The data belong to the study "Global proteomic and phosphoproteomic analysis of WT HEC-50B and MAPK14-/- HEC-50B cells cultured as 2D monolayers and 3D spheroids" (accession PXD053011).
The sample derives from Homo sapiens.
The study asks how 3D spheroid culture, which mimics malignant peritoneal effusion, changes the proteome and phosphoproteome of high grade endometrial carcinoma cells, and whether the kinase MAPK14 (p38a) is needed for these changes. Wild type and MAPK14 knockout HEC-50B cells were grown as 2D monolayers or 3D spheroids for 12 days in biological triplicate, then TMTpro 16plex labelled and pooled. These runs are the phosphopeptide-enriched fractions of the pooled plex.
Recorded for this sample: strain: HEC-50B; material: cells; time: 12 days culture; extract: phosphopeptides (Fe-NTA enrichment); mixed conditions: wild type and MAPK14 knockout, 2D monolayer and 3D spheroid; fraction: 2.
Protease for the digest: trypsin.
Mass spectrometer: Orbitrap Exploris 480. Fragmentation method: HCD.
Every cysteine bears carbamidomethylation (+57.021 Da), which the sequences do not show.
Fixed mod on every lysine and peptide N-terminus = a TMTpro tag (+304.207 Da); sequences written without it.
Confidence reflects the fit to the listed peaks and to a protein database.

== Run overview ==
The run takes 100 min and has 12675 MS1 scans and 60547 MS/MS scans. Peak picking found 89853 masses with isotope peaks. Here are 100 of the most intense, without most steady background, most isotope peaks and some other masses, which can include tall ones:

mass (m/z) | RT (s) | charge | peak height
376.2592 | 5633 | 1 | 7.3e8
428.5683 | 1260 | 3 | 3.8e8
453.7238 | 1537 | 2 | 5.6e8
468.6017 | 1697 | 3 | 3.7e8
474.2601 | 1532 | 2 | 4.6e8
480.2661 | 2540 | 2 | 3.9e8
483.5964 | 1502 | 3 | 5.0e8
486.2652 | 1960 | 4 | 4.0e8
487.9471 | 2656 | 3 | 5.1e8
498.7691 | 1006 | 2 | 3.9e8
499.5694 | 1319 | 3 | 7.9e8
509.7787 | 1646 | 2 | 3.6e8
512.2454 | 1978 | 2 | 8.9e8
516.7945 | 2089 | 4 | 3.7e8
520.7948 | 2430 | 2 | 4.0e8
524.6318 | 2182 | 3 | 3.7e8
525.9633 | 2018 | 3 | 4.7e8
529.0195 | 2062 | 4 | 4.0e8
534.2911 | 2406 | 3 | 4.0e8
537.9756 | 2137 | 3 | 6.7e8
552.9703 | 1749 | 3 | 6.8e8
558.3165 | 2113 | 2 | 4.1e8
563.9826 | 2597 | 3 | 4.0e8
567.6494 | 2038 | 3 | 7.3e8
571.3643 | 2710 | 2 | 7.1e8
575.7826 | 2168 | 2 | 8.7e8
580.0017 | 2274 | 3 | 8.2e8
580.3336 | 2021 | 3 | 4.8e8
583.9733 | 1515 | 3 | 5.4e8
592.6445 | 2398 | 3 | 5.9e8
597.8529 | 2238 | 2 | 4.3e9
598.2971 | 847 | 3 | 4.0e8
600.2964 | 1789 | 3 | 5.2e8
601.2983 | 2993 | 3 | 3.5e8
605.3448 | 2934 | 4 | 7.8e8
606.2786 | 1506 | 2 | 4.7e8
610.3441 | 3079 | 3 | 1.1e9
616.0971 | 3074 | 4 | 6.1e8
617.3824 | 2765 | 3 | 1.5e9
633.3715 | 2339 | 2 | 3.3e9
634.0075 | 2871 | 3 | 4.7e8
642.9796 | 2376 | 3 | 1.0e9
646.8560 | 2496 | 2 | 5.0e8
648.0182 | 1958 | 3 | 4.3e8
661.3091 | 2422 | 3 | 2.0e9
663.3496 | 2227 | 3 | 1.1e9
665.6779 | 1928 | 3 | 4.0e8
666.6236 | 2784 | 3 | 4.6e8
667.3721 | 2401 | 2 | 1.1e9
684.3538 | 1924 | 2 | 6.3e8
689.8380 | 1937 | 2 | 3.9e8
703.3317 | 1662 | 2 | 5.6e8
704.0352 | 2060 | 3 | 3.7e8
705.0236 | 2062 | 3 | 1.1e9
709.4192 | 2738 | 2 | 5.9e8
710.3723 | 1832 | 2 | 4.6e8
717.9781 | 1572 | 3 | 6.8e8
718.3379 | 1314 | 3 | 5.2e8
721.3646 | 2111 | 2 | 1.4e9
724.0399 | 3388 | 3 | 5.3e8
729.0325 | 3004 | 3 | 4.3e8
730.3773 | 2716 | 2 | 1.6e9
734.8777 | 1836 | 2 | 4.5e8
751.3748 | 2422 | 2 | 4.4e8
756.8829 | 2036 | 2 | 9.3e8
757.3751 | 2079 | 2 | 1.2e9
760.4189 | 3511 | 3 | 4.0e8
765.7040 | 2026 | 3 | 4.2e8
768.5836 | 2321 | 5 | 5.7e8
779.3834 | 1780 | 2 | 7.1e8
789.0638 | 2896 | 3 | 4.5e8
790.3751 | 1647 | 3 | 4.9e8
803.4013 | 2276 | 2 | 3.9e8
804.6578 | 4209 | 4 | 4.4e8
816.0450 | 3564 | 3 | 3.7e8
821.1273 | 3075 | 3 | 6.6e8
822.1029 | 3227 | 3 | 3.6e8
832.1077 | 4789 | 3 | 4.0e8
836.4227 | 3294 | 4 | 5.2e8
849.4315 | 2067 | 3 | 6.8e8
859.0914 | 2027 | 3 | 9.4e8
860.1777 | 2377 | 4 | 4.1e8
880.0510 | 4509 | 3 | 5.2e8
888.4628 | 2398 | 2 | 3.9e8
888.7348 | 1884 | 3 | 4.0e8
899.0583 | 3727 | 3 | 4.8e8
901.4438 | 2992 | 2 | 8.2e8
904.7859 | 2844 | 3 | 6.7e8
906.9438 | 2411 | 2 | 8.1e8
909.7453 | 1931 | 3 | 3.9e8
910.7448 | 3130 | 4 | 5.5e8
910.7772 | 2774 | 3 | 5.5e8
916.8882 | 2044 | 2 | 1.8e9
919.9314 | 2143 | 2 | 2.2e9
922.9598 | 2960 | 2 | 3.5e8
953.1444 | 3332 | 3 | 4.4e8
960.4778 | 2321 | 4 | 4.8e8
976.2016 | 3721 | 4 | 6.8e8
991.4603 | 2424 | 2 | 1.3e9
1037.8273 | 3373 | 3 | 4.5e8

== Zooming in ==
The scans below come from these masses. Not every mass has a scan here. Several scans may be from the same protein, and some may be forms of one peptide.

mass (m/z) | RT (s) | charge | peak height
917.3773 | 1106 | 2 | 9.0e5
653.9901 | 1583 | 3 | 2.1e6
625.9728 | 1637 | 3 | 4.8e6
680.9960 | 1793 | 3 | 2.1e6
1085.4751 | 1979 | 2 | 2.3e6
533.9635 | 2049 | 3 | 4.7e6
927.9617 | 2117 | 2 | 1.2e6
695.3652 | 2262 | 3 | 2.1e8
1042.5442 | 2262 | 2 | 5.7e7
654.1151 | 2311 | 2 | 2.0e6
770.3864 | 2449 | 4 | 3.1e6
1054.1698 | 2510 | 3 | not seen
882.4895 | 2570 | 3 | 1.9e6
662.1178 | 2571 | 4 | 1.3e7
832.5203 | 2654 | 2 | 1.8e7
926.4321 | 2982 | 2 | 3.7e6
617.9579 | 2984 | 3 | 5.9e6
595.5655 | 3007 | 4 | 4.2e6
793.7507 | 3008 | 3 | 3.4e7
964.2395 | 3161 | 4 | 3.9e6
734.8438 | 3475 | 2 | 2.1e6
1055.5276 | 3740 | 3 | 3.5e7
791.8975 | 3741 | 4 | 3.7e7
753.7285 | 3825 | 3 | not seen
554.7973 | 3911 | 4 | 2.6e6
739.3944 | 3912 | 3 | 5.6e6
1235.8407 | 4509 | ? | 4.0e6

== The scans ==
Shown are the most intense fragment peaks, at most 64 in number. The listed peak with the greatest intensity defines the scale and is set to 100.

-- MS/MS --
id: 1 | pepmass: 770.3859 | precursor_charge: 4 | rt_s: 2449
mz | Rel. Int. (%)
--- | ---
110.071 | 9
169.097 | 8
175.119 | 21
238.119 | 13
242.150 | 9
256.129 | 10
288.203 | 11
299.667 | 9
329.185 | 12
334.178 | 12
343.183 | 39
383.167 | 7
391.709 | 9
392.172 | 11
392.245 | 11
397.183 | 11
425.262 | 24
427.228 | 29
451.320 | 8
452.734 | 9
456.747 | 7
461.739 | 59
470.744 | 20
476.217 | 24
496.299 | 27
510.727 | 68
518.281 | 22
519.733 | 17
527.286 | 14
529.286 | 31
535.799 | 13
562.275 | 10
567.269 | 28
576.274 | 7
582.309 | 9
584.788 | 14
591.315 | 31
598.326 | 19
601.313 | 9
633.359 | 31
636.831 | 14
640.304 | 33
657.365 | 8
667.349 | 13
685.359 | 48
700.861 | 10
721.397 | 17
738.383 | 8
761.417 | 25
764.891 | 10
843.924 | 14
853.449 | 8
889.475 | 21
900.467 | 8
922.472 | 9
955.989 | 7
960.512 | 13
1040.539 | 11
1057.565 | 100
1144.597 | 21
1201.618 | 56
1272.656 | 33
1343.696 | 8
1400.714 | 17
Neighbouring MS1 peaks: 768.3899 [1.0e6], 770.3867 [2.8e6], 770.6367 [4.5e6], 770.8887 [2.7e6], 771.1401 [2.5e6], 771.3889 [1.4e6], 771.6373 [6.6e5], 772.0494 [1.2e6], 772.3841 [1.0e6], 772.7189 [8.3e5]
Potential peptides:
#1 SHS(ph)SPASLQLGTGAGAAGSPAQQHAHLR (weak)
#2 SHSS(ph)PASLQLGTGAGAAGSPAQQHAHLR (very weak)
#3 S(ph)HSSPASLQLGTGAGAAGSPAQQHAHLR (very weak)
From: WW domain-containing transcription regulator protein 1 (WWTR1, Q9GZV5)
Explained peaks (top candidate): 1057.565 y9, 510.727 b7-H2O²⁺, 1201.618 y11, 685.359 b4-H3PO4, 343.183 b4-H3PO4²⁺, 1272.656 y12, 640.304 b9²⁺, 529.286 y9²⁺, 633.359 y5, 591.315 b9-H3PO4²⁺, 427.228 b6-H3PO4²⁺, 567.269 b8-H2O²⁺, 496.299 y4, 761.417 y6, 425.262 y3, 476.217 b6²⁺, 175.119 y1, 1144.597 y10, 889.475 y7, 470.744 b7-H3PO4²⁺, 598.326 b3-H3PO4, 1400.714 y14, 519.733 b7²⁺, 843.924 y18²⁺, 636.831 y12²⁺, 527.286 b8-H3PO4²⁺, 238.119 int(SPA-H2O), 960.512 y8, 329.185 int(SLQ), 288.203 y2, 392.172 b4²⁺, 1040.539 y9-NH3, 392.245 b1, 700.861 y14²⁺, 562.275 int(PAQQH), 256.129 int(SPA), 764.891 y16²⁺, 242.150 int(LQ), 391.709 b5-H3PO4²⁺, 299.667 b3-H3PO4²⁺, 110.071 imm. H, 601.313 y11²⁺, 900.467 y19²⁺, 1343.696 y13, 169.097 int(PA), 853.449 b6-H3PO4, 576.274 b8²⁺, 955.989 y20-NH3²⁺, 383.167 b4-H2O²⁺

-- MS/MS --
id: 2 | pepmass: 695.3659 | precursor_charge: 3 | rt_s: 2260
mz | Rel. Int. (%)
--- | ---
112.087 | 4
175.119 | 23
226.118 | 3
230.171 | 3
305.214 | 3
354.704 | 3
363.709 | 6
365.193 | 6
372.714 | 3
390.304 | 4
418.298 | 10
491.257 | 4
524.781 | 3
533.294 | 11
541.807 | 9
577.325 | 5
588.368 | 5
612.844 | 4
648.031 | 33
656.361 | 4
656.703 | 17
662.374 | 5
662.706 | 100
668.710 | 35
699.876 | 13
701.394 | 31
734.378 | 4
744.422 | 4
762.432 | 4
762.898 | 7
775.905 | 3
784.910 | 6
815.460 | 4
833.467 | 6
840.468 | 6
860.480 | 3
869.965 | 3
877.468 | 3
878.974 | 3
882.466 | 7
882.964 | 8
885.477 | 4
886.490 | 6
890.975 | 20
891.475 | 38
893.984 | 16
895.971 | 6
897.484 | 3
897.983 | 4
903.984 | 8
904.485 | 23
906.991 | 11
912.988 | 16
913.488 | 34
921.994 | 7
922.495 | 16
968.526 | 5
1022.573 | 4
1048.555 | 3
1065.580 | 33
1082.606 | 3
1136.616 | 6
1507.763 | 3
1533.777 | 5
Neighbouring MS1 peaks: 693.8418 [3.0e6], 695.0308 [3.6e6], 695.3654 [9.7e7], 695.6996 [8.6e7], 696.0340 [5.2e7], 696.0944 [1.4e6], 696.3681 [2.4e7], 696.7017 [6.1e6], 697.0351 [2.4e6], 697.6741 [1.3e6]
Potential peptides:
#1 LTS(ph)SSAAPQRPISTQR (strong)
#2 LT(ph)SSSAAPQRPISTQR (very weak)
From: Microtubule-associated protein RP/EB family member 1 (MAPRE1, Q15691)
Explained peaks (top candidate): 662.706 precursor-H3PO4³⁺, 1065.580 y9-NH3, 701.394 y6, 175.119 y1, 699.876 y13²⁺, 533.294 y9-NH3²⁺, 418.298 b1, 541.807 y9²⁺, 1136.616 y10-NH3, 840.468 y7-NH3, 833.467 b6-H3PO4, 784.910 y15-H3PO4²⁺, 577.325 y10²⁺, 588.368 b3-H3PO4, 968.526 y8-NH3, 762.432 b5-H3PO4, 112.087 imm. R-NH3, 491.257 y4, 656.361 y12²⁺, 390.304 a1, 612.844 y11²⁺, 305.214 intact tag, 1082.606 y9, 226.118 int(PQ)

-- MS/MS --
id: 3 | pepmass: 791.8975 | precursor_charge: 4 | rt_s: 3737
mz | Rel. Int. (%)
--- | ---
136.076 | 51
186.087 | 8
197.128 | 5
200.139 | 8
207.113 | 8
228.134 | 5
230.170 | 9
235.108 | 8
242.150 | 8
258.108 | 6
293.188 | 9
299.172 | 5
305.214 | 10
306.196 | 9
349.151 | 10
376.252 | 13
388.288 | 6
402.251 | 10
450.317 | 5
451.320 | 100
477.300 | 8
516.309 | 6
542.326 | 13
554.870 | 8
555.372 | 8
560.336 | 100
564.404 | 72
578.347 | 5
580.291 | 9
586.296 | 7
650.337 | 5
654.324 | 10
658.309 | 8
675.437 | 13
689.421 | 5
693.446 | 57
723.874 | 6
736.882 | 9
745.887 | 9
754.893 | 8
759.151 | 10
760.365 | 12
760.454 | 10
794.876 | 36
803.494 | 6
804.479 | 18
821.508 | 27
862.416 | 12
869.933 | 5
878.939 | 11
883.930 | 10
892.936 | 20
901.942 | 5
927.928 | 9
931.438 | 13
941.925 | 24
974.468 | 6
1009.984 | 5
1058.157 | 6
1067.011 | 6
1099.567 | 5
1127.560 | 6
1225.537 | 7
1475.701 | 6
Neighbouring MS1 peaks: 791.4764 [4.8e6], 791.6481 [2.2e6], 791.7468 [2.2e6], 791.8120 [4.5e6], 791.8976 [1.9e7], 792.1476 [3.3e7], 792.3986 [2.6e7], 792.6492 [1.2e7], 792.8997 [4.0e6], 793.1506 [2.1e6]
Potential peptides:
#1 ATT(ph)PPNQGRPDS(ph)PVYANLQELK (very strong)
From: Rho GTPase-activating protein 12 (ARHGAP12, Q8IWW6)
Explained peaks: 451.320 y1, 560.336 y7²⁺, 564.404 y2, 693.446 y3, 136.076 imm. Y, 794.876 b12-H3PO4²⁺, 821.508 y4, 941.925 b14²⁺, 892.936 b14-H3PO4²⁺, 804.479 y4-NH3, 675.437 y3-H2O, 376.252 b1, 760.365 b11²⁺, 654.324 b9²⁺, 305.214 intact tag, 349.151 int(YAN), 402.251 y4-H2O²⁺, 477.300 b2, 235.108 int(YA), 186.087 int(QG), 207.113 int(YA-CO), 658.309 b3, 242.150 int(LQ), 200.139 int(NL-CO), 258.108 int(QE), 974.468 b15-H3PO4²⁺, 1067.011 b17-H3PO4²⁺, 803.494 y4-H2O, 516.309 y6-NH3²⁺, 650.337 int(PPNQGR), 299.172 int(ANL), 197.128 int(PV), 228.134 int(NL), 1009.984 b16-H3PO4²⁺

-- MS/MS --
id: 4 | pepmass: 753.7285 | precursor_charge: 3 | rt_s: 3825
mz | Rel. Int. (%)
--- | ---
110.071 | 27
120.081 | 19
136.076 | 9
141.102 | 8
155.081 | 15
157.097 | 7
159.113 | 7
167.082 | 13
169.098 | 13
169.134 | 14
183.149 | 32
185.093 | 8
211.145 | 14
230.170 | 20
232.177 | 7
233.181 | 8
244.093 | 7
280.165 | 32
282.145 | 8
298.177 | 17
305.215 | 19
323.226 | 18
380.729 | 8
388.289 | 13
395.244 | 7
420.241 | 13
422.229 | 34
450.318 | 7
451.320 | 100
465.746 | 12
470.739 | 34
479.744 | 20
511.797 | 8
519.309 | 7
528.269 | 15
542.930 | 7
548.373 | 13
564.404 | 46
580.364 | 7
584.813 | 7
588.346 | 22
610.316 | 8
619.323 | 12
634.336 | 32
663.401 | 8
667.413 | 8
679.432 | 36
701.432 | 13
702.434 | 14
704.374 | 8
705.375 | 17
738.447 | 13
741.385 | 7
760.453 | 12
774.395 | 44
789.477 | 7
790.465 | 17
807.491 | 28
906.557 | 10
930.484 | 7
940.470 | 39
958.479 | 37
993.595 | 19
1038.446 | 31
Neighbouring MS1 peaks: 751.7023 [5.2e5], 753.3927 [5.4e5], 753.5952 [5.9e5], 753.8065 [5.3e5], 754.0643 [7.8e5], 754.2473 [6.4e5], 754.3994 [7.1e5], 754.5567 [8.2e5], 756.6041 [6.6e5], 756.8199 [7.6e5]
Potential peptides:
#1 DVDAS(ph)PSPLSVQDLK (strong)
From: SURP and G-patch domain-containing protein 1 (SUGP1, Q8IWZ8)
Explained peaks: 451.320 y1, 564.404 y2, 774.395 b5-H3PO4, 958.479 b7-H3PO4, 679.432 y3, 183.149 int(PL-CO), 634.336 b3, 280.165 int(SPL-H2O), 1038.446 b7-H2O, 807.491 y4, 305.215 intact tag, 993.595 y6, 298.177 int(SPL), 790.465 y4-NH3, 705.375 b4, 211.145 int(PL), 420.241 b1, 167.082 int(PS-H2O), 906.557 y5, 185.093 int(PS), 282.145 int(PSP), 244.093 int(QD), 519.309 b2, 395.244 y4-H2O²⁺, 789.477 y4-H2O, 157.097 int(PS-CO)

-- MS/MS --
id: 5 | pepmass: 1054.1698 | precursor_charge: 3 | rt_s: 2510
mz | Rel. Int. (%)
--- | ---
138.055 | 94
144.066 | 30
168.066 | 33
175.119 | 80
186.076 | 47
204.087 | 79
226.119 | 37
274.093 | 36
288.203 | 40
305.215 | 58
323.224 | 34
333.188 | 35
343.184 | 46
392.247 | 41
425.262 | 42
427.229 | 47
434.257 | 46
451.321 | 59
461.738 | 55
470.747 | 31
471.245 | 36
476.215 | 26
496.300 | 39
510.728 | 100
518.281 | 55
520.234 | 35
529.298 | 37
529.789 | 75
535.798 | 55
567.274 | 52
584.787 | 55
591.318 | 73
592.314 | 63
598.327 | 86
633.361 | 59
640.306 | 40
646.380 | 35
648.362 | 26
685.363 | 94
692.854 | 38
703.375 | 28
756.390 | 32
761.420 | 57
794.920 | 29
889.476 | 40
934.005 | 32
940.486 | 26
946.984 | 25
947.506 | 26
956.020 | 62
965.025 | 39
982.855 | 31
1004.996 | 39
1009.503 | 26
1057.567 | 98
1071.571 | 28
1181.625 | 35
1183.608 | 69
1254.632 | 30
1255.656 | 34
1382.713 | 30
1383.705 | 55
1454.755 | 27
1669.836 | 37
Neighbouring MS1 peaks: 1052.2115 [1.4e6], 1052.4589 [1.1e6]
Potential peptides:
#1 SHSS(ph)PASLQLGTGAGAAGS(ph)PAQQHAHLR via the M+2 peak (moderate)
#2 SHS(ph)SPASLQLGTGAGAAGS(ph)PAQQHAHLR via the M+2 peak (very weak)
#3 SHSSPAS(ph)LQLGTGAGAAGS(ph)PAQQHAHLR via the M+2 peak (very weak)
From: WW domain-containing transcription regulator protein 1 (WWTR1, Q9GZV5)
Explained peaks (top candidate): 510.728 b7-H2O²⁺, 1057.567 y9, 685.363 b4-H3PO4, 598.327 b3-H2O, 175.119 y1, 591.318 b9-H3PO4²⁺, 1183.608 y11-H3PO4, 592.314 y11-H3PO4²⁺, 633.361 y5, 305.215 intact tag, 761.420 y6, 1383.705 y14-H3PO4 isotope, 567.274 b8-H2O²⁺, 427.229 b6-H3PO4²⁺, 343.184 b4-H3PO4²⁺, 425.262 y3, 392.247 b1, 889.476 y7, 640.306 b9²⁺, 288.203 y2, 496.300 y4, 471.245 b7-H3PO4²⁺ isotope, 1181.625 b9-H3PO4, 470.747 b7-H3PO4²⁺, 1382.713 y14-H3PO4, 476.215 b6²⁺, 940.486 b7-H3PO4

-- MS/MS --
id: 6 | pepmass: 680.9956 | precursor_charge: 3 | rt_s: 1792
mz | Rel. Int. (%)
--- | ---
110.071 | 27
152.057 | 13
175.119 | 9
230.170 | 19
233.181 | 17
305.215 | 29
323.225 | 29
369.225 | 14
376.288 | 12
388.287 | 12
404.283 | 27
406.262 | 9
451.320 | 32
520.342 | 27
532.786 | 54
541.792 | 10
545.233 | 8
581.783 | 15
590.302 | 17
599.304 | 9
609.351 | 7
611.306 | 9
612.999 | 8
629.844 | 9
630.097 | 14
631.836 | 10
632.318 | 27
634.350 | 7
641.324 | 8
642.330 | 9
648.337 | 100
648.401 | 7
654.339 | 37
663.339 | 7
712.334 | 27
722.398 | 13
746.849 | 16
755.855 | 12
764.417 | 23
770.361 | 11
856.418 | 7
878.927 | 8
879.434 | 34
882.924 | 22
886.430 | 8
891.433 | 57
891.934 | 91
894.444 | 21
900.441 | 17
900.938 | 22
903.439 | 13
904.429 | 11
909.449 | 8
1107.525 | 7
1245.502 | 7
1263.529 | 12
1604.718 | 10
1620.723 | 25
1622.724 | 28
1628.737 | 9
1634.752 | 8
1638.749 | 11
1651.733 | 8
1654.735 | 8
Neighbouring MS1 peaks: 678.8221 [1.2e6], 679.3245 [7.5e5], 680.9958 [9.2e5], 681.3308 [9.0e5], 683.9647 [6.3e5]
Potential peptides:
#1 VSGTDDGERSDS(ph)K (very strong)
From: Somatostatin receptor type 2 (SSTR2, P30874)
Explained peaks: 648.337 precursor-H3PO4³⁺, 532.786 y7-H3PO4²⁺, 879.434 b6, 451.320 y1, 305.215 intact tag, 520.342 a3, 712.334 b11²⁺, 404.283 b1, 764.417 b5, 590.302 y8-H3PO4²⁺, 746.849 b12-H3PO4²⁺, 581.783 y7²⁺, 722.398 y4-H3PO4, 376.288 a1, 770.361 y12-H3PO4²⁺, 611.306 b9²⁺

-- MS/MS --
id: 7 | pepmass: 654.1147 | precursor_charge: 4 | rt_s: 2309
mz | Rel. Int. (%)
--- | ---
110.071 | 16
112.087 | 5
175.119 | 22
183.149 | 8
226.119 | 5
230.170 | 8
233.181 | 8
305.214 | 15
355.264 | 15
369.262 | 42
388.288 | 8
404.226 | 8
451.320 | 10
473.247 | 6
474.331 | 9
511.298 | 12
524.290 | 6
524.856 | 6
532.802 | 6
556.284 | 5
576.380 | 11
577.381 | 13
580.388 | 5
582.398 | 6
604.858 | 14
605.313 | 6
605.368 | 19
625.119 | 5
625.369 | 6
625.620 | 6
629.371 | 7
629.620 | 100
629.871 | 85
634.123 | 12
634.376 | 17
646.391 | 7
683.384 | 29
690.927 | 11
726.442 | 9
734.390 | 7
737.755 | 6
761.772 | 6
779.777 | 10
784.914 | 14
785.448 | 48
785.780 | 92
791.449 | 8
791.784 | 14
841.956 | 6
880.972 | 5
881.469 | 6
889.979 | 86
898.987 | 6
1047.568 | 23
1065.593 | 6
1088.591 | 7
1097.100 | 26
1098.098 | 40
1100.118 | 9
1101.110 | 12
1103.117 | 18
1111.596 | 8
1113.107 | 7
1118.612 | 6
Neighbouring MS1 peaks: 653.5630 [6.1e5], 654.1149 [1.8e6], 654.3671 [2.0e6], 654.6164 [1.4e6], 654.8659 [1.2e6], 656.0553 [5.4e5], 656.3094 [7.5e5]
Potential peptides:
#1 KPLTSSSAAPQRPIS(ph)TQR (strong)
From: Microtubule-associated protein RP/EB family member 1 (MAPRE1, Q15691)
Explained peaks: 629.620 precursor-H3PO4⁴⁺, 889.979 y17-H3PO4²⁺, 629.871 precursor-H3PO4⁴⁺ isotope, 369.262 b1²⁺, 683.384 y6-H3PO4, 1097.100 b15-NH3²⁺, 175.119 y1, 305.214 intact tag, 784.914 y15-H3PO4²⁺, 690.927 b8²⁺, 726.442 b9²⁺, 474.331 b3²⁺, 404.226 y3, 734.390 y14-H3PO4²⁺, 646.391 b7-H2O²⁺, 532.802 y9-H3PO4²⁺, 524.856 b4²⁺, 473.247 y4-H3PO4, 112.087 imm. R-NH3

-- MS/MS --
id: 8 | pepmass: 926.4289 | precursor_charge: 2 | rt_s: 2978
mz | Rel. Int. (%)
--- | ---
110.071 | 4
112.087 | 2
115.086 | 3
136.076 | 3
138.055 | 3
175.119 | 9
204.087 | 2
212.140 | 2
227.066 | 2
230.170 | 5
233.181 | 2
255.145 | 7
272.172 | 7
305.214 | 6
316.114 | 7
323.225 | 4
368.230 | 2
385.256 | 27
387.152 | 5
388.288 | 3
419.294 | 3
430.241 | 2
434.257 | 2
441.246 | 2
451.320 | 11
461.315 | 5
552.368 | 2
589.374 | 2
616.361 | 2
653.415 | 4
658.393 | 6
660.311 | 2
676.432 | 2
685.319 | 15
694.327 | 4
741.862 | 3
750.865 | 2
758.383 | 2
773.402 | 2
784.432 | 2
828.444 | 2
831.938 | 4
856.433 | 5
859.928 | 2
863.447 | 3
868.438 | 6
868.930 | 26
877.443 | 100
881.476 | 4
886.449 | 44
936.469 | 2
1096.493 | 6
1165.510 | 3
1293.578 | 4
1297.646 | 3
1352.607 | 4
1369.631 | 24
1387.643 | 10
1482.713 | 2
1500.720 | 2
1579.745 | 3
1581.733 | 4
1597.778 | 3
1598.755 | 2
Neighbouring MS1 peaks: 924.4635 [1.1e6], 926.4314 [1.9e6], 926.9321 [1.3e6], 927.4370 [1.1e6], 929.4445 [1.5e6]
Potential peptides:
#1 RQS(ph)CYLCDLPR (very strong)
From: Probable E3 ubiquitin-protein ligase IRF2BPL (IRF2BPL, Q9H1B7) (or a close relative)
Explained peaks: 877.443 precursor-H3PO4²⁺, 385.256 y3, 1369.631 b8-H3PO4, 685.319 b8-H3PO4²⁺, 175.119 y1, 255.145 y2-NH3, 272.172 y2, 658.393 b3-H3PO4, 1096.493 y8, 305.214 intact tag, 461.315 b1, 1293.578 y10-H3PO4, 1165.510 y9-H3PO4, 741.862 b9-H3PO4²⁺, 136.076 imm. Y, 936.469 y7, 368.230 y3-NH3, 589.374 b2, 660.311 y5, 1482.713 b9-H3PO4, 112.087 imm. R-NH3, 773.402 y6

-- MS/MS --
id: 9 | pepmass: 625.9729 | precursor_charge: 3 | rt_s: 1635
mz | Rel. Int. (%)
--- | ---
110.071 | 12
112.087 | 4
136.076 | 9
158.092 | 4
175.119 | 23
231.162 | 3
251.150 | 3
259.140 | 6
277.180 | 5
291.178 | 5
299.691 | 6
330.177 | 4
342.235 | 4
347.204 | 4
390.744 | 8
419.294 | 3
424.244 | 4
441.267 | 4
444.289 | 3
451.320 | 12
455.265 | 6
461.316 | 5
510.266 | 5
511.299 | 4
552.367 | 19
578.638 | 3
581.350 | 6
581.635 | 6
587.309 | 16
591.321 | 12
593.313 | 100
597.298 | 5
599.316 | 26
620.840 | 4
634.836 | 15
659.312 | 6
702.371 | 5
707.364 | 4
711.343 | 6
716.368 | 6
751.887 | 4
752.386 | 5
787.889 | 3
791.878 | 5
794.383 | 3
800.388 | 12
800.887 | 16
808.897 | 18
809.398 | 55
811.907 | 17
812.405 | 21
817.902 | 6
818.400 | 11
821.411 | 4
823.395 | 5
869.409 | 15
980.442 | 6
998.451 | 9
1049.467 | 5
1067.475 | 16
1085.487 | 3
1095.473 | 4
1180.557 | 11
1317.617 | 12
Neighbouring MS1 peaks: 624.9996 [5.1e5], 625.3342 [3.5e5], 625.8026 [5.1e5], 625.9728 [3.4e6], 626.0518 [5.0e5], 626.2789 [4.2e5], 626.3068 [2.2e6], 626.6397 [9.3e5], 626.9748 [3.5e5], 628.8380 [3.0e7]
Potential peptides:
#1 RHLS(ph)EGTNSYATR (very strong)
From: MORC family CW-type zinc finger protein 3 (MORC3, Q14149)
Explained peaks: 593.313 precursor-H3PO4³⁺, 175.119 y1, 1067.475 y10-H3PO4, 869.409 y8, 634.836 b9-H3PO4²⁺, 110.071 imm. H, 1317.617 y12-H3PO4, 591.321 b8-H3PO4²⁺, 1180.557 y11-H3PO4, 136.076 imm. Y, 998.451 y9, 390.744 b4-H3PO4²⁺, 711.343 y6, 716.368 b10-H3PO4²⁺, 455.265 b5-H3PO4²⁺, 659.312 y12-H3PO4²⁺, 581.350 b2-NH3, 980.442 y9-H2O, 299.691 b2²⁺, 259.140 y2-NH3, 791.878 b11-H2O²⁺, 752.386 b11-H3PO4²⁺ isotope, 510.266 y4, 597.298 y5, 461.316 b1, 291.178 b2-NH3²⁺, 112.087 imm. R-NH3, 158.092 y1-NH3, 347.204 y3, 330.177 y3-NH3, 751.887 b11-H3PO4²⁺, 794.383 y7-H2O, 251.150 int(HL), 231.162 b1²⁺

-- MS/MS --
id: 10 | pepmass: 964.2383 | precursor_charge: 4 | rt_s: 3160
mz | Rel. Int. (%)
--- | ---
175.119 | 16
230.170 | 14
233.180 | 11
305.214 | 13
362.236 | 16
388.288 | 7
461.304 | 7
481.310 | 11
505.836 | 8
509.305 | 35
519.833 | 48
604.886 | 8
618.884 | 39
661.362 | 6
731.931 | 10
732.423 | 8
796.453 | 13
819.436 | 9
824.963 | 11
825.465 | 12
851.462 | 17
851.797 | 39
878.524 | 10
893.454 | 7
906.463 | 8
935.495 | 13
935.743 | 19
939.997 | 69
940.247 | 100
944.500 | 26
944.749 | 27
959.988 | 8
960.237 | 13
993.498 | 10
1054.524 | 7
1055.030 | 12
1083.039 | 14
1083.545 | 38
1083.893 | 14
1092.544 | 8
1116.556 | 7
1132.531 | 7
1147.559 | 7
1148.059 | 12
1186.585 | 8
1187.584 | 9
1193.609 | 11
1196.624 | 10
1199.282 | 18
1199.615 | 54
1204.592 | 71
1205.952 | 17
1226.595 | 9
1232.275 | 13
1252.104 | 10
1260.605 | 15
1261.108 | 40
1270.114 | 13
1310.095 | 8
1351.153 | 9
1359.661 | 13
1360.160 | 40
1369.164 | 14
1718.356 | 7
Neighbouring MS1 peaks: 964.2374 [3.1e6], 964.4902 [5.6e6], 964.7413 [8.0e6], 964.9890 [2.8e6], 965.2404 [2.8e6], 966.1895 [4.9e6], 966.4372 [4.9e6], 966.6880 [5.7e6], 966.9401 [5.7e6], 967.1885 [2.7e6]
Potential peptides:
#1 GFPKPTPEEGPPELNRQS(ph)PNSSSAAASVASR (strong)
From: Probable E3 ubiquitin-protein ligase IRF2BPL (IRF2BPL, Q9H1B7)
Explained peaks: 1204.592 y13, 519.833 b4²⁺, 1261.108 y25-H3PO4²⁺ isotope, 1360.160 y27-H3PO4²⁺ isotope, 618.884 b6²⁺, 509.305 b2, 175.119 y1, 362.236 b1, 1260.605 y25-H3PO4²⁺, 1083.039 y22-H3PO4²⁺, 960.237 precursor-NH3⁴⁺ isotope, 1359.661 y27-H3PO4²⁺, 796.453 b9²⁺, 305.214 intact tag, 1148.059 y23-H3PO4²⁺ isotope, 1055.030 y21-H3PO4²⁺ isotope, 825.465 b10²⁺ isotope, 481.310 a2, 824.963 b10²⁺, 731.931 b8²⁺, 993.498 y11, 1187.584 y13-H2O isotope, 819.436 y9, 906.463 y10, 959.988 precursor-NH3⁴⁺, 1186.585 y13-H2O, 1054.524 y21-H3PO4²⁺, 1147.559 y23-H3PO4²⁺, 661.362 y7

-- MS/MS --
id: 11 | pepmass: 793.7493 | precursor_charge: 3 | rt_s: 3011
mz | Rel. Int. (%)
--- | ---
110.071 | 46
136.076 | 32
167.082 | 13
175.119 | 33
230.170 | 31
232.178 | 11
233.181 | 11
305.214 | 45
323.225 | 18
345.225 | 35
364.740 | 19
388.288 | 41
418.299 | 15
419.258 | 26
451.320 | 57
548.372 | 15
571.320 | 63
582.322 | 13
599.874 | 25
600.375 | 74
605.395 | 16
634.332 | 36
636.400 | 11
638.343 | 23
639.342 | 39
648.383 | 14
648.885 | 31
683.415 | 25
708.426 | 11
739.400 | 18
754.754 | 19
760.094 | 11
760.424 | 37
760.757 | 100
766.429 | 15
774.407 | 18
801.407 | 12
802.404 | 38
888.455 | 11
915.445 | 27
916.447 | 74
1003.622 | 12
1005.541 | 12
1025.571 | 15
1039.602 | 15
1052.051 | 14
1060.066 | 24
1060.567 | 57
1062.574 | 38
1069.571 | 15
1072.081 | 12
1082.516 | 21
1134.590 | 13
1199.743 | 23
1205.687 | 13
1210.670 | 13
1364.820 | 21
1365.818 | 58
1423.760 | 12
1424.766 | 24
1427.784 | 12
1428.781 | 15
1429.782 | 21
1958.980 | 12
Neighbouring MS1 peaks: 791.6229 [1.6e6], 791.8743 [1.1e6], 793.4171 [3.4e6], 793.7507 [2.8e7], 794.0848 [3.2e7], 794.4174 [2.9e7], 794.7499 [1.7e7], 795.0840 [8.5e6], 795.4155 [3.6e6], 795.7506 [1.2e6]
Potential peptides:
#1 NYGYNPS(ph)PVKPEGLR (very strong)
From: Histone-lysine N-methyltransferase SETDB1 (SETDB1, Q15047)
Explained peaks: 600.375 y8²⁺, 916.447 b5, 571.320 y5, 1365.818 y10-H3PO4, 305.214 intact tag, 639.342 b3, 802.404 b4, 345.225 y3, 175.119 y1, 136.076 imm. Y, 419.258 b1, 683.415 y10-H3PO4²⁺, 1199.743 y8, 1082.516 b7-H3PO4, 774.407 a4, 582.322 b2, 1003.622 y6, 888.455 a5

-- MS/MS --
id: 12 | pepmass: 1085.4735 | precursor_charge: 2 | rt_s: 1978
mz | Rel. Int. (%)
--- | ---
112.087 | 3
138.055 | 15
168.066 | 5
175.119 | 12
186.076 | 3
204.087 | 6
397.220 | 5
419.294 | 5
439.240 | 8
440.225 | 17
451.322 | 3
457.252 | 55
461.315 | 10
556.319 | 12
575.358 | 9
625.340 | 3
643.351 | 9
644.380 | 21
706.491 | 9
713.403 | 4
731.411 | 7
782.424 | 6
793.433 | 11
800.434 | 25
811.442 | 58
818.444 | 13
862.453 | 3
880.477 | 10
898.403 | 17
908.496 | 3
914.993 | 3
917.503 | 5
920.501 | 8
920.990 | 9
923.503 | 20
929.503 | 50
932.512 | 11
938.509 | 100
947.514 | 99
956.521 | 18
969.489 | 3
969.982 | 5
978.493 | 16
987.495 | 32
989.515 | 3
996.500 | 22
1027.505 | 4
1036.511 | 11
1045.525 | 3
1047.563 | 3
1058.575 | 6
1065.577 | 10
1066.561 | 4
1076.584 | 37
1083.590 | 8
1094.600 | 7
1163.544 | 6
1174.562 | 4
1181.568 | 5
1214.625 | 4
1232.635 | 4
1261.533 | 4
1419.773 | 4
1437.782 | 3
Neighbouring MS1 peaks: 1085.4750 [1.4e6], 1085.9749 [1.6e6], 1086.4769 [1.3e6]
Potential peptides:
#1 RNS(ph)SS(ph)PVS(ph)PASVPGQR (moderate)
#2 RNSS(ph)S(ph)PVS(ph)PASVPGQR (very weak)
From: Probable E3 ubiquitin-protein ligase IRF2BPL (IRF2BPL, Q9H1B7)
Explained peaks (top candidate): 811.442 y8, 457.252 y4, 1076.584 y11-H3PO4, 644.380 b3-H3PO4, 898.403 b5-H3PO4, 440.225 y4-NH3, 175.119 y1, 556.319 y5, 793.433 y8-H2O, 461.315 b1, 643.351 y6, 575.358 b2, 439.240 y4-H2O, 731.411 b4-H3PO4, 397.220 y8-H2O²⁺, 1261.533 b8-H3PO4, 1174.562 y11, 112.087 imm. R-NH3, 625.340 y6-H2O

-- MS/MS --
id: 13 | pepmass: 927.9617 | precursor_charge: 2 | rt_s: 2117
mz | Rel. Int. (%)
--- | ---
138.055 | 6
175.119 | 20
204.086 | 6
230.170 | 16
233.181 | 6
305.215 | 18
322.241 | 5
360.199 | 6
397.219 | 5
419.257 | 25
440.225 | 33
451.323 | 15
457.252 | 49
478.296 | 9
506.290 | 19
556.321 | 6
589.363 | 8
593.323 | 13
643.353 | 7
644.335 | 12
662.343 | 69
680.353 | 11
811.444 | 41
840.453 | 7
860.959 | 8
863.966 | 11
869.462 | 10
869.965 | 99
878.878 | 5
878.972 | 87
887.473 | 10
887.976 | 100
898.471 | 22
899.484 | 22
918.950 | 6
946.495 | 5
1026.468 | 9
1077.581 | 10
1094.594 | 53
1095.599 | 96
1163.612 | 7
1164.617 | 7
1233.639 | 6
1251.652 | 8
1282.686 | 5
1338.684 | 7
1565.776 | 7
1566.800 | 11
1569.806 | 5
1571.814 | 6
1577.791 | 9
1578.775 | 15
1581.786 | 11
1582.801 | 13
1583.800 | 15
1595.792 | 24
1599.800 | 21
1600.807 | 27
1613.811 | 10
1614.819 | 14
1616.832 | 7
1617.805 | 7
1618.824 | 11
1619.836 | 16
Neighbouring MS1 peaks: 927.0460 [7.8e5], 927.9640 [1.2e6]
Potential peptides:
#1 NSSS(ph)PVSPASVPGQR via the M+1 peak (very strong)
From: Probable E3 ubiquitin-protein ligase IRF2BPL (IRF2BPL, Q9H1B7)
Explained peaks: 1095.599 y11 isotope, 662.343 b4-H3PO4, 1094.594 y11, 457.252 y4, 811.444 y8, 440.225 y4-NH3, 419.257 b1, 898.471 y9, 175.119 y1, 506.290 b2, 305.215 intact tag, 593.323 b3, 478.296 a2, 1164.617 y12-H3PO4 isotope, 643.353 y6, 1163.612 y12-H3PO4, 556.321 y5, 360.199 y3, 918.950 precursor-NH3²⁺, 397.219 y8-H2O²⁺

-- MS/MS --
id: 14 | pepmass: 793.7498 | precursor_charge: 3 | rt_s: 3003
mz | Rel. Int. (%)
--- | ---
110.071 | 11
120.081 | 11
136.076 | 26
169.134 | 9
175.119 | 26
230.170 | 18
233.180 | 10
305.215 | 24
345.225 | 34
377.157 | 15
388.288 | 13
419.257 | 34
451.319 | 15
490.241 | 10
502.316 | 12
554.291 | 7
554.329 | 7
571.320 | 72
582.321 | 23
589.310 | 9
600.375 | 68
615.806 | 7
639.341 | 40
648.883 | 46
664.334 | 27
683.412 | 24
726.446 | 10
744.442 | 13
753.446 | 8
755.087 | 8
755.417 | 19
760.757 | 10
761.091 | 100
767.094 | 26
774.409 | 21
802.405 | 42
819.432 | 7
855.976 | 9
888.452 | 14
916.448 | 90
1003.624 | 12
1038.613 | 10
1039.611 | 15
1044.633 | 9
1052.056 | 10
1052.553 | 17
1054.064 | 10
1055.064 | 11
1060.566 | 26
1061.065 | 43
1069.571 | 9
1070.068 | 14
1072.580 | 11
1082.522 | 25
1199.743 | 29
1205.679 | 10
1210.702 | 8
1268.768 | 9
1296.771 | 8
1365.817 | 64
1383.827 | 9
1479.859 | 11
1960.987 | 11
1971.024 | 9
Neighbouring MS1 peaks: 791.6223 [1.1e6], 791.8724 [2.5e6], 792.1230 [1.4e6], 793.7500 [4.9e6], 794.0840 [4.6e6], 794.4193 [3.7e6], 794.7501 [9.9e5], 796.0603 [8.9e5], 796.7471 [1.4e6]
Same precursor as scan 11 and at about the same time. Recurring here: that scan's b4, b5, y1, y3, y5, y6, y8 and y8²⁺.
Potential peptides:
#1 NYGYNPS(ph)PVKPEGLR (very strong)
From: Histone-lysine N-methyltransferase SETDB1 (SETDB1, Q15047)
Explained peaks: 761.091 precursor-H3PO4³⁺, 916.448 b5, 571.320 y5, 600.375 y8²⁺, 1365.817 y10-H3PO4, 802.405 b4, 639.341 b3, 419.257 b1, 345.225 y3, 1199.743 y8, 175.119 y1, 136.076 imm. Y, 1082.522 b7-H3PO4, 683.412 y10-H3PO4²⁺, 305.215 intact tag, 582.321 b2, 774.409 a4, 888.452 a5, 1003.624 y6, 502.316 y6²⁺, 1479.859 y11-H3PO4, 1960.987 y14, 1268.768 y9-H3PO4, 855.976 b10-H3PO4²⁺, 554.291 y5-NH3, 554.329 a2

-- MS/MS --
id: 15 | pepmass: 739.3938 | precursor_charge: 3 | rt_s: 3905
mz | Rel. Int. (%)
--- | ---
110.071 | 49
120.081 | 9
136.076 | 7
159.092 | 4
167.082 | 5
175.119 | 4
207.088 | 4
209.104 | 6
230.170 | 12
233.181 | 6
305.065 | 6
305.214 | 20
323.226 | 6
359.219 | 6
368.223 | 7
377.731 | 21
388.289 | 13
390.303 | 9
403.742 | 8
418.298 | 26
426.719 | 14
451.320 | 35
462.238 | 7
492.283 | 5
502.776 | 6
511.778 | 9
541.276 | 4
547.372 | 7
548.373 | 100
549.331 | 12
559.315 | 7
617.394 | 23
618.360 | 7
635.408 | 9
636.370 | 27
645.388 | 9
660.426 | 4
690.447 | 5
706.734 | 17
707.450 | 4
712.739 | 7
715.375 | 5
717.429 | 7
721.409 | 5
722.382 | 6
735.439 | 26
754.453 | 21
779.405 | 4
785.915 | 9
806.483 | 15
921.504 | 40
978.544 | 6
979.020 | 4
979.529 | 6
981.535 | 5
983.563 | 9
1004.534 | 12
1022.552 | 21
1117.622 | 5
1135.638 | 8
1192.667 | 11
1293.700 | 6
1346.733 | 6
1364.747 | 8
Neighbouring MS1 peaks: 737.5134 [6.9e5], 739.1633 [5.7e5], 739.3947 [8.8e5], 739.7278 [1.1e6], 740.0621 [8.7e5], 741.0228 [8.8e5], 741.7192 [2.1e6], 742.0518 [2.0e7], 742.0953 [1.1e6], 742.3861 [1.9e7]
Potential peptides:
#1 LMSVADTLGTAHS(ph)PK (very strong)
From: Probable E3 ubiquitin-protein ligase IRF2BPL (IRF2BPL, Q9H1B7)
Explained peaks: 548.373 y2, 110.071 imm. H, 921.504 b6, 451.320 y1, 636.370 b3, 418.298 b1, 735.439 b4, 617.394 y3-H3PO4, 1022.552 b7, 754.453 y4-H3PO4, 377.731 y4-H3PO4²⁺, 305.214 intact tag, 706.734 precursor-H3PO4³⁺, 806.483 b5, 426.719 y4²⁺, 1004.534 b7-H2O, 1192.667 b9, 983.563 y7-H3PO4, 785.915 b13-H3PO4²⁺, 390.303 a1, 1135.638 b8, 1364.747 b11, 717.429 b4-H2O, 618.360 b3-H2O, 462.238 y5²⁺, 1293.700 b10, 209.104 int(AH), 305.065 int(HS(ph)), 1346.733 b11-H2O, 715.375 y3, 492.283 y7-H3PO4²⁺, 1117.622 b8-H2O, 707.450 a4, 541.276 y7²⁺

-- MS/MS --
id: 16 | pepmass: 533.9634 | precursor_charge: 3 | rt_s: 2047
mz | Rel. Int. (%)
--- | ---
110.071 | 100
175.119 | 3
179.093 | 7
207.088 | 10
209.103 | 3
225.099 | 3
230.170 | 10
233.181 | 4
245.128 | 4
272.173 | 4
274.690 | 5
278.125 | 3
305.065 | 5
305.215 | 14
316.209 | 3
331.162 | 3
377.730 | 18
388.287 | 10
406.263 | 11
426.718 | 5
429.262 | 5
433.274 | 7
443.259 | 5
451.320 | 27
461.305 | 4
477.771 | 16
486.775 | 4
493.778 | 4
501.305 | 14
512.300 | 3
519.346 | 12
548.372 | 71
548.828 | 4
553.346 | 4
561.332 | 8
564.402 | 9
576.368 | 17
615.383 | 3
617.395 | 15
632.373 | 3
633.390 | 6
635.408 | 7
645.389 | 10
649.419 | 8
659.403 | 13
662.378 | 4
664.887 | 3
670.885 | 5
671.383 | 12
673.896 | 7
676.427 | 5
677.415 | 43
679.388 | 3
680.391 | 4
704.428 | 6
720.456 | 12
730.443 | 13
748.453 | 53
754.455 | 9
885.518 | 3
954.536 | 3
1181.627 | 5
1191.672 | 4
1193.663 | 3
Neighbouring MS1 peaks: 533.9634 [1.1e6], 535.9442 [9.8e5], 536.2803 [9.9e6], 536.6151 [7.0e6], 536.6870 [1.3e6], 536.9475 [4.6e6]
Relative to scan 15, the neutral mass is about 616.29 Da lighter. The peaks in common include that scan's y1, y2 and y4²⁺. Shifted by that mass: that scan's b7 to 406.263 (b1 here), b8 to 519.346 (b2 here), b9 to 576.368 (b3 here), b10 to 677.415 (b4 here), b11 to 748.453 (b5 here).
Potential peptides:
#1 TLGTAHS(ph)PK (very strong)
From: Probable E3 ubiquitin-protein ligase IRF2BPL (IRF2BPL, Q9H1B7)
Explained peaks: 110.071 imm. H, 548.372 y2, 748.453 b5, 677.415 b4, 451.320 y1, 377.730 y4-H3PO4²⁺, 576.368 b3, 477.771 b7-H3PO4²⁺, 617.395 y3-H3PO4, 305.215 intact tag, 501.305 precursor-H3PO4³⁺, 659.403 b4-H2O, 730.443 b5-H2O, 519.346 b2, 720.456 a5, 406.263 b1, 754.455 y4-H3PO4, 649.419 a4, 274.690 y2²⁺, 305.065 int(HS(ph)), 443.259 b6²⁺, 426.718 y4²⁺, 548.828 y8-H3PO4²⁺, 209.103 int(AH), 954.536 b7-H3PO4, 885.518 b6

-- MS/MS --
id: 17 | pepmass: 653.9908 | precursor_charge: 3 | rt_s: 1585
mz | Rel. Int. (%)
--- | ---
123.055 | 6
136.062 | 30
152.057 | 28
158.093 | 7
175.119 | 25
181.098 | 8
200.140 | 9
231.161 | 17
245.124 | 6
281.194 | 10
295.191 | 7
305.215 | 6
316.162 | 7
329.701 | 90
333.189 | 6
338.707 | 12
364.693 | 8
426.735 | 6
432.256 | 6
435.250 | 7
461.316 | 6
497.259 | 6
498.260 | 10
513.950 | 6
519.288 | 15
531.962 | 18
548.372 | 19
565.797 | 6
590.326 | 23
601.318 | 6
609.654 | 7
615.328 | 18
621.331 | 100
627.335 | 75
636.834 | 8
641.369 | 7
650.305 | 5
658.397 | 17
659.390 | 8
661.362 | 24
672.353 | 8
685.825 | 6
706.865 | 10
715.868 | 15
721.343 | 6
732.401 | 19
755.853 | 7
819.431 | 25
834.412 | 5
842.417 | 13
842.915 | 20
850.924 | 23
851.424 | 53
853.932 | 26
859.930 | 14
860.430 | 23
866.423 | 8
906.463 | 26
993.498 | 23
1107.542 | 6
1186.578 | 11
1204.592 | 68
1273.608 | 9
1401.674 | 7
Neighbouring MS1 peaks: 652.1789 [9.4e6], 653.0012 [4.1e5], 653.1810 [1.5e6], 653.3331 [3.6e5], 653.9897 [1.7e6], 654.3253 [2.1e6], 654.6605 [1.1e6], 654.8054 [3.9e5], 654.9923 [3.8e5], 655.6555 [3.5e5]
Relative to scan 10, the neutral mass is about 1893.97 Da lighter. The peaks in common include scan 10's y1, y7, y9, y10, y11 and y13.
Potential peptides:
#1 RQS(ph)PNSSSAAASVASR (very strong)
From: Probable E3 ubiquitin-protein ligase IRF2BPL (IRF2BPL, Q9H1B7)
Explained peaks: 621.331 precursor-H3PO4³⁺, 329.701 b3-H3PO4²⁺, 1204.592 y13, 906.463 y10, 175.119 y1, 819.431 y9, 661.362 y7, 590.326 y6, 993.498 y11, 732.401 y8, 231.161 b1²⁺, 658.397 b3-H3PO4, 715.868 b12-H3PO4²⁺, 519.288 y5, 1186.578 y13-H2O, 1273.608 y14-H3PO4, 672.353 b11-H3PO4²⁺, 636.834 b10-H3PO4²⁺, 158.093 y1-NH3, 295.191 b2²⁺, 755.853 b12-H2O²⁺, 316.162 y3-NH3, 435.250 b5-H3PO4²⁺, 1401.674 y15-H3PO4, 305.215 intact tag, 245.124 y2-NH3, 601.318 b9-H3PO4²⁺, 685.825 b10²⁺, 432.256 y4, 565.797 b8-H3PO4²⁺, 1107.542 y12, 333.189 y3, 721.343 b11²⁺, 461.316 b1, 650.305 b9²⁺

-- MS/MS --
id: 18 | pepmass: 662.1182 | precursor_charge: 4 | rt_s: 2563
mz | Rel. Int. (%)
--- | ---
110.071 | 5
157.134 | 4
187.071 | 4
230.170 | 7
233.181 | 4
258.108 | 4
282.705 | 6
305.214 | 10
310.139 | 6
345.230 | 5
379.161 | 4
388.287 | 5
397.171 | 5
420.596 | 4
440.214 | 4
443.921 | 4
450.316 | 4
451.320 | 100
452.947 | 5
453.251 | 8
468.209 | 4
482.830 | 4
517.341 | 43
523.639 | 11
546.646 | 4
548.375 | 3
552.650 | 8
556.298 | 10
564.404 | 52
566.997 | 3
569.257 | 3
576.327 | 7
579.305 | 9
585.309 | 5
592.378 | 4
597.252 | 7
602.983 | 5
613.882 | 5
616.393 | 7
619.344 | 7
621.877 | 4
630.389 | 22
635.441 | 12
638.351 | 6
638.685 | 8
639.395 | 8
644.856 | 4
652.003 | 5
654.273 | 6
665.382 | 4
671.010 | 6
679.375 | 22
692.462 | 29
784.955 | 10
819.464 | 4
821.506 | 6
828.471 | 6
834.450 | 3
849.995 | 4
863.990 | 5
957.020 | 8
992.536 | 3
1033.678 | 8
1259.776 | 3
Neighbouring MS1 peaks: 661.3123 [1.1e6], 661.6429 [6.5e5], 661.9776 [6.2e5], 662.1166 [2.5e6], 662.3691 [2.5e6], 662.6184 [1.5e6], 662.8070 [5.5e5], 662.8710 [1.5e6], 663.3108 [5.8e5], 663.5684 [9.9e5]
Potential peptides:
#1 RKAS(ph)PEPPDSAEGALK (very strong)
From: Probable E3 ubiquitin-protein ligase IRF2BPL (IRF2BPL, Q9H1B7)
Explained peaks: 451.320 y1, 564.404 y2, 517.341 b4-H3PO4²⁺, 692.462 y4, 679.375 b6²⁺, 630.389 b6-H3PO4²⁺, 635.441 y3, 556.298 b9³⁺, 305.214 intact tag, 784.955 b9-H3PO4²⁺, 1033.678 b4-H3PO4, 453.251 b6³⁺, 957.020 b13-H3PO4²⁺, 597.252 int(PPDSAE), 821.506 y5, 828.471 b10-H3PO4²⁺, 310.139 int(PPD), 282.705 y2²⁺, 671.010 b13³⁺, 652.003 b12³⁺, 863.990 b11-H3PO4²⁺, 397.171 int(PPDS), 585.309 b10³⁺, 644.856 y10²⁺, 468.209 int(PPDSA), 258.108 int(AEG), 187.071 int(EG), 482.830 b3²⁺, 992.536 b14-H3PO4²⁺, 1259.776 b6-H3PO4

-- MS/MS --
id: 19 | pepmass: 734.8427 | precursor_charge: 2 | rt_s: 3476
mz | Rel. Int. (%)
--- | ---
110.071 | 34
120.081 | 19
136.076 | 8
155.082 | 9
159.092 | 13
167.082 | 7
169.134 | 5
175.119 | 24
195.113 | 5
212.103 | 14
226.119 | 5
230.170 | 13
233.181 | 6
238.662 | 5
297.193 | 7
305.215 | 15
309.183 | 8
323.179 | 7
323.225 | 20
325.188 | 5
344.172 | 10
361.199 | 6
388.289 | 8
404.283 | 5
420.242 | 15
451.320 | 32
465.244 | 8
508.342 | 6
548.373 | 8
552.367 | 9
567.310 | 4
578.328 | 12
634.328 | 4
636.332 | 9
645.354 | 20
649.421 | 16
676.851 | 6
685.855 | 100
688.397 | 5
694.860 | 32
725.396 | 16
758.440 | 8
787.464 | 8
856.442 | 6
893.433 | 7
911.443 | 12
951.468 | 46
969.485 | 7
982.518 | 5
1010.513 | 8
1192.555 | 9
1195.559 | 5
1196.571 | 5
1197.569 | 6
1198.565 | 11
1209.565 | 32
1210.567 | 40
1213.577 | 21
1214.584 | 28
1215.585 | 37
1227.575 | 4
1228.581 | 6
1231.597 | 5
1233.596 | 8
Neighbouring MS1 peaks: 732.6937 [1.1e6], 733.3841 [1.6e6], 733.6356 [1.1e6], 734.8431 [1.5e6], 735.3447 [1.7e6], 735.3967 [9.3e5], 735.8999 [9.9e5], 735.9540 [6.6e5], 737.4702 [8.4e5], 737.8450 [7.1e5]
Potential peptides:
#1 DFS(ph)TSSVWR (moderate)
#2 DFST(ph)SSVWR (very weak)
From: Histone-lysine N-methyltransferase SETDB1 (SETDB1, Q15047)
Explained peaks (top candidate): 685.855 precursor-H3PO4²⁺, 951.468 y8-H3PO4, 175.119 y1, 120.081 imm. F, 305.215 intact tag, 420.242 b1, 159.092 imm. W, 911.443 b6-H3PO4, 344.172 y2-NH3, 636.332 b3-H3PO4, 1010.513 b7-H3PO4, 361.199 y2, 567.310 b2, 634.328 y5

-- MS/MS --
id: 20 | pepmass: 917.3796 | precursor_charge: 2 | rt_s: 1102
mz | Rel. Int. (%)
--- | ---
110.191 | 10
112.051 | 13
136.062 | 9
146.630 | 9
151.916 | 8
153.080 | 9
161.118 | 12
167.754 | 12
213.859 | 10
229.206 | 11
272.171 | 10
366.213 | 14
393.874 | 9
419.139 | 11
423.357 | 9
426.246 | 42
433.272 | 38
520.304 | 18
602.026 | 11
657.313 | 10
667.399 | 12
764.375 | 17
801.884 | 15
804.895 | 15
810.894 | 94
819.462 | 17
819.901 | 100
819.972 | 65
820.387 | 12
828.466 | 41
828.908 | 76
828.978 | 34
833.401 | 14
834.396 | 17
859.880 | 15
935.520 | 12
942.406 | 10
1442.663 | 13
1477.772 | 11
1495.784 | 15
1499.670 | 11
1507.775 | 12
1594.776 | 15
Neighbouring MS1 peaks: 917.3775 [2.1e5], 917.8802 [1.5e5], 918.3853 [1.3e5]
Potential peptides:
#1 QSS(ph)TDS(ph)SGGHPGPR (weak)
#2 QSST(ph)DS(ph)SGGHPGPR (very weak)
From: WW domain-containing transcription regulator protein 1 (WWTR1, Q9GZV5)
Explained peaks (top candidate): 426.246 y4, 433.272 b1, 520.304 b2, 764.375 y8, 833.401 y9-H3PO4, 272.171 y2

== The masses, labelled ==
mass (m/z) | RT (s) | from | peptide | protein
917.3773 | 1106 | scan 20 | QSS(ph)TDS(ph)SGGHPGPR (site uncertain) | WWTR1
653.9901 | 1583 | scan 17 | RQS(ph)PNSSSAAASVASR | IRF2BPL
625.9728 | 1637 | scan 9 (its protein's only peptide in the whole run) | RHLS(ph)EGTNSYATR | MORC3 (rests on one peptide)
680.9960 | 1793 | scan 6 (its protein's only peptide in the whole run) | VSGTDDGERSDS(ph)K | SSTR2 (rests on one peptide)
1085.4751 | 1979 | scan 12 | RNS(ph)SS(ph)PVS(ph)PASVPGQR (site uncertain) | IRF2BPL
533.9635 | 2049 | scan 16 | TLGTAHS(ph)PK | IRF2BPL
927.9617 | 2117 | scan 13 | NSSS(ph)PVSPASVPGQR via the M+1 peak | IRF2BPL
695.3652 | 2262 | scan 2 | LTS(ph)SSAAPQRPISTQR (site uncertain) | MAPRE1
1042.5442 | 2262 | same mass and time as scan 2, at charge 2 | LTS(ph)SSAAPQRPISTQR (site uncertain) | MAPRE1
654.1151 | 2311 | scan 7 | KPLTSSSAAPQRPIS(ph)TQR | MAPRE1
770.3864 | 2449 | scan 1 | SHS(ph)SPASLQLGTGAGAAGSPAQQHAHLR (site uncertain) | WWTR1
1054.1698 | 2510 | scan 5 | SHSS(ph)PASLQLGTGAGAAGS(ph)PAQQHAHLR via the M+2 peak (site uncertain) | WWTR1
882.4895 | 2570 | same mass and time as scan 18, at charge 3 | RKAS(ph)PEPPDSAEGALK | IRF2BPL
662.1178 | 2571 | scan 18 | RKAS(ph)PEPPDSAEGALK | IRF2BPL
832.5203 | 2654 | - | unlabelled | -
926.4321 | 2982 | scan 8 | RQS(ph)CYLCDLPR | IRF2BPL (or a close relative)
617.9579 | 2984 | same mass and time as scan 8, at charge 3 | RQS(ph)CYLCDLPR | IRF2BPL (or a close relative)
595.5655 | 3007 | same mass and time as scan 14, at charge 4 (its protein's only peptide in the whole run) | NYGYNPS(ph)PVKPEGLR | SETDB1 (rests on one peptide)
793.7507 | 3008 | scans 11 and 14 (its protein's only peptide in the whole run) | NYGYNPS(ph)PVKPEGLR | SETDB1 (rests on one peptide)
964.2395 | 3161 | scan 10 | GFPKPTPEEGPPELNRQS(ph)PNSSSAAASVASR | IRF2BPL
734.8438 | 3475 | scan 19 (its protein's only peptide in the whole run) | DFS(ph)TSSVWR (site uncertain) | SETDB1 (rests on one peptide)
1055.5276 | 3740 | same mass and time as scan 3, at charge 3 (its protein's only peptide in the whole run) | ATT(ph)PPNQGRPDS(ph)PVYANLQELK | ARHGAP12 (rests on one peptide)
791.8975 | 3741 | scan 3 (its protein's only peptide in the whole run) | ATT(ph)PPNQGRPDS(ph)PVYANLQELK | ARHGAP12 (rests on one peptide)
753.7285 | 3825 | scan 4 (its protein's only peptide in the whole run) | DVDAS(ph)PSPLSVQDLK | SUGP1 (rests on one peptide)
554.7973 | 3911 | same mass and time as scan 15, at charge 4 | LMSVADTLGTAHS(ph)PK | IRF2BPL
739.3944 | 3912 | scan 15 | LMSVADTLGTAHS(ph)PK | IRF2BPL
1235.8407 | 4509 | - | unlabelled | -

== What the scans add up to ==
- Scans 1, 5 and 20: 2 peptides of WW domain-containing transcription regulator protein 1 (WWTR1, Q9GZV5). These scans cover residues 64-77 and 87-114 of its 400 residues.
- Scans 2 and 7: 2 peptides of Microtubule-associated protein RP/EB family member 1 (MAPRE1, Q15691). These scans cover residues 151-168 of its 268 residues.
- Scans 8, 10, 12, 13, 15, 16, 17 and 18: 8 peptides of Probable E3 ubiquitin-protein ligase IRF2BPL (IRF2BPL, Q9H1B7). These scans cover residues 11-21, 198-228, 544-559, 627-641 and 655-670 of its 796 residues. 1 of the peptides could also come from a close relative.
- Scans 11, 14 and 19: 2 peptides of Histone-lysine N-methyltransferase SETDB1 (SETDB1, Q15047). These scans cover residues 915-923 and 1060-1074 of its 1291 residues.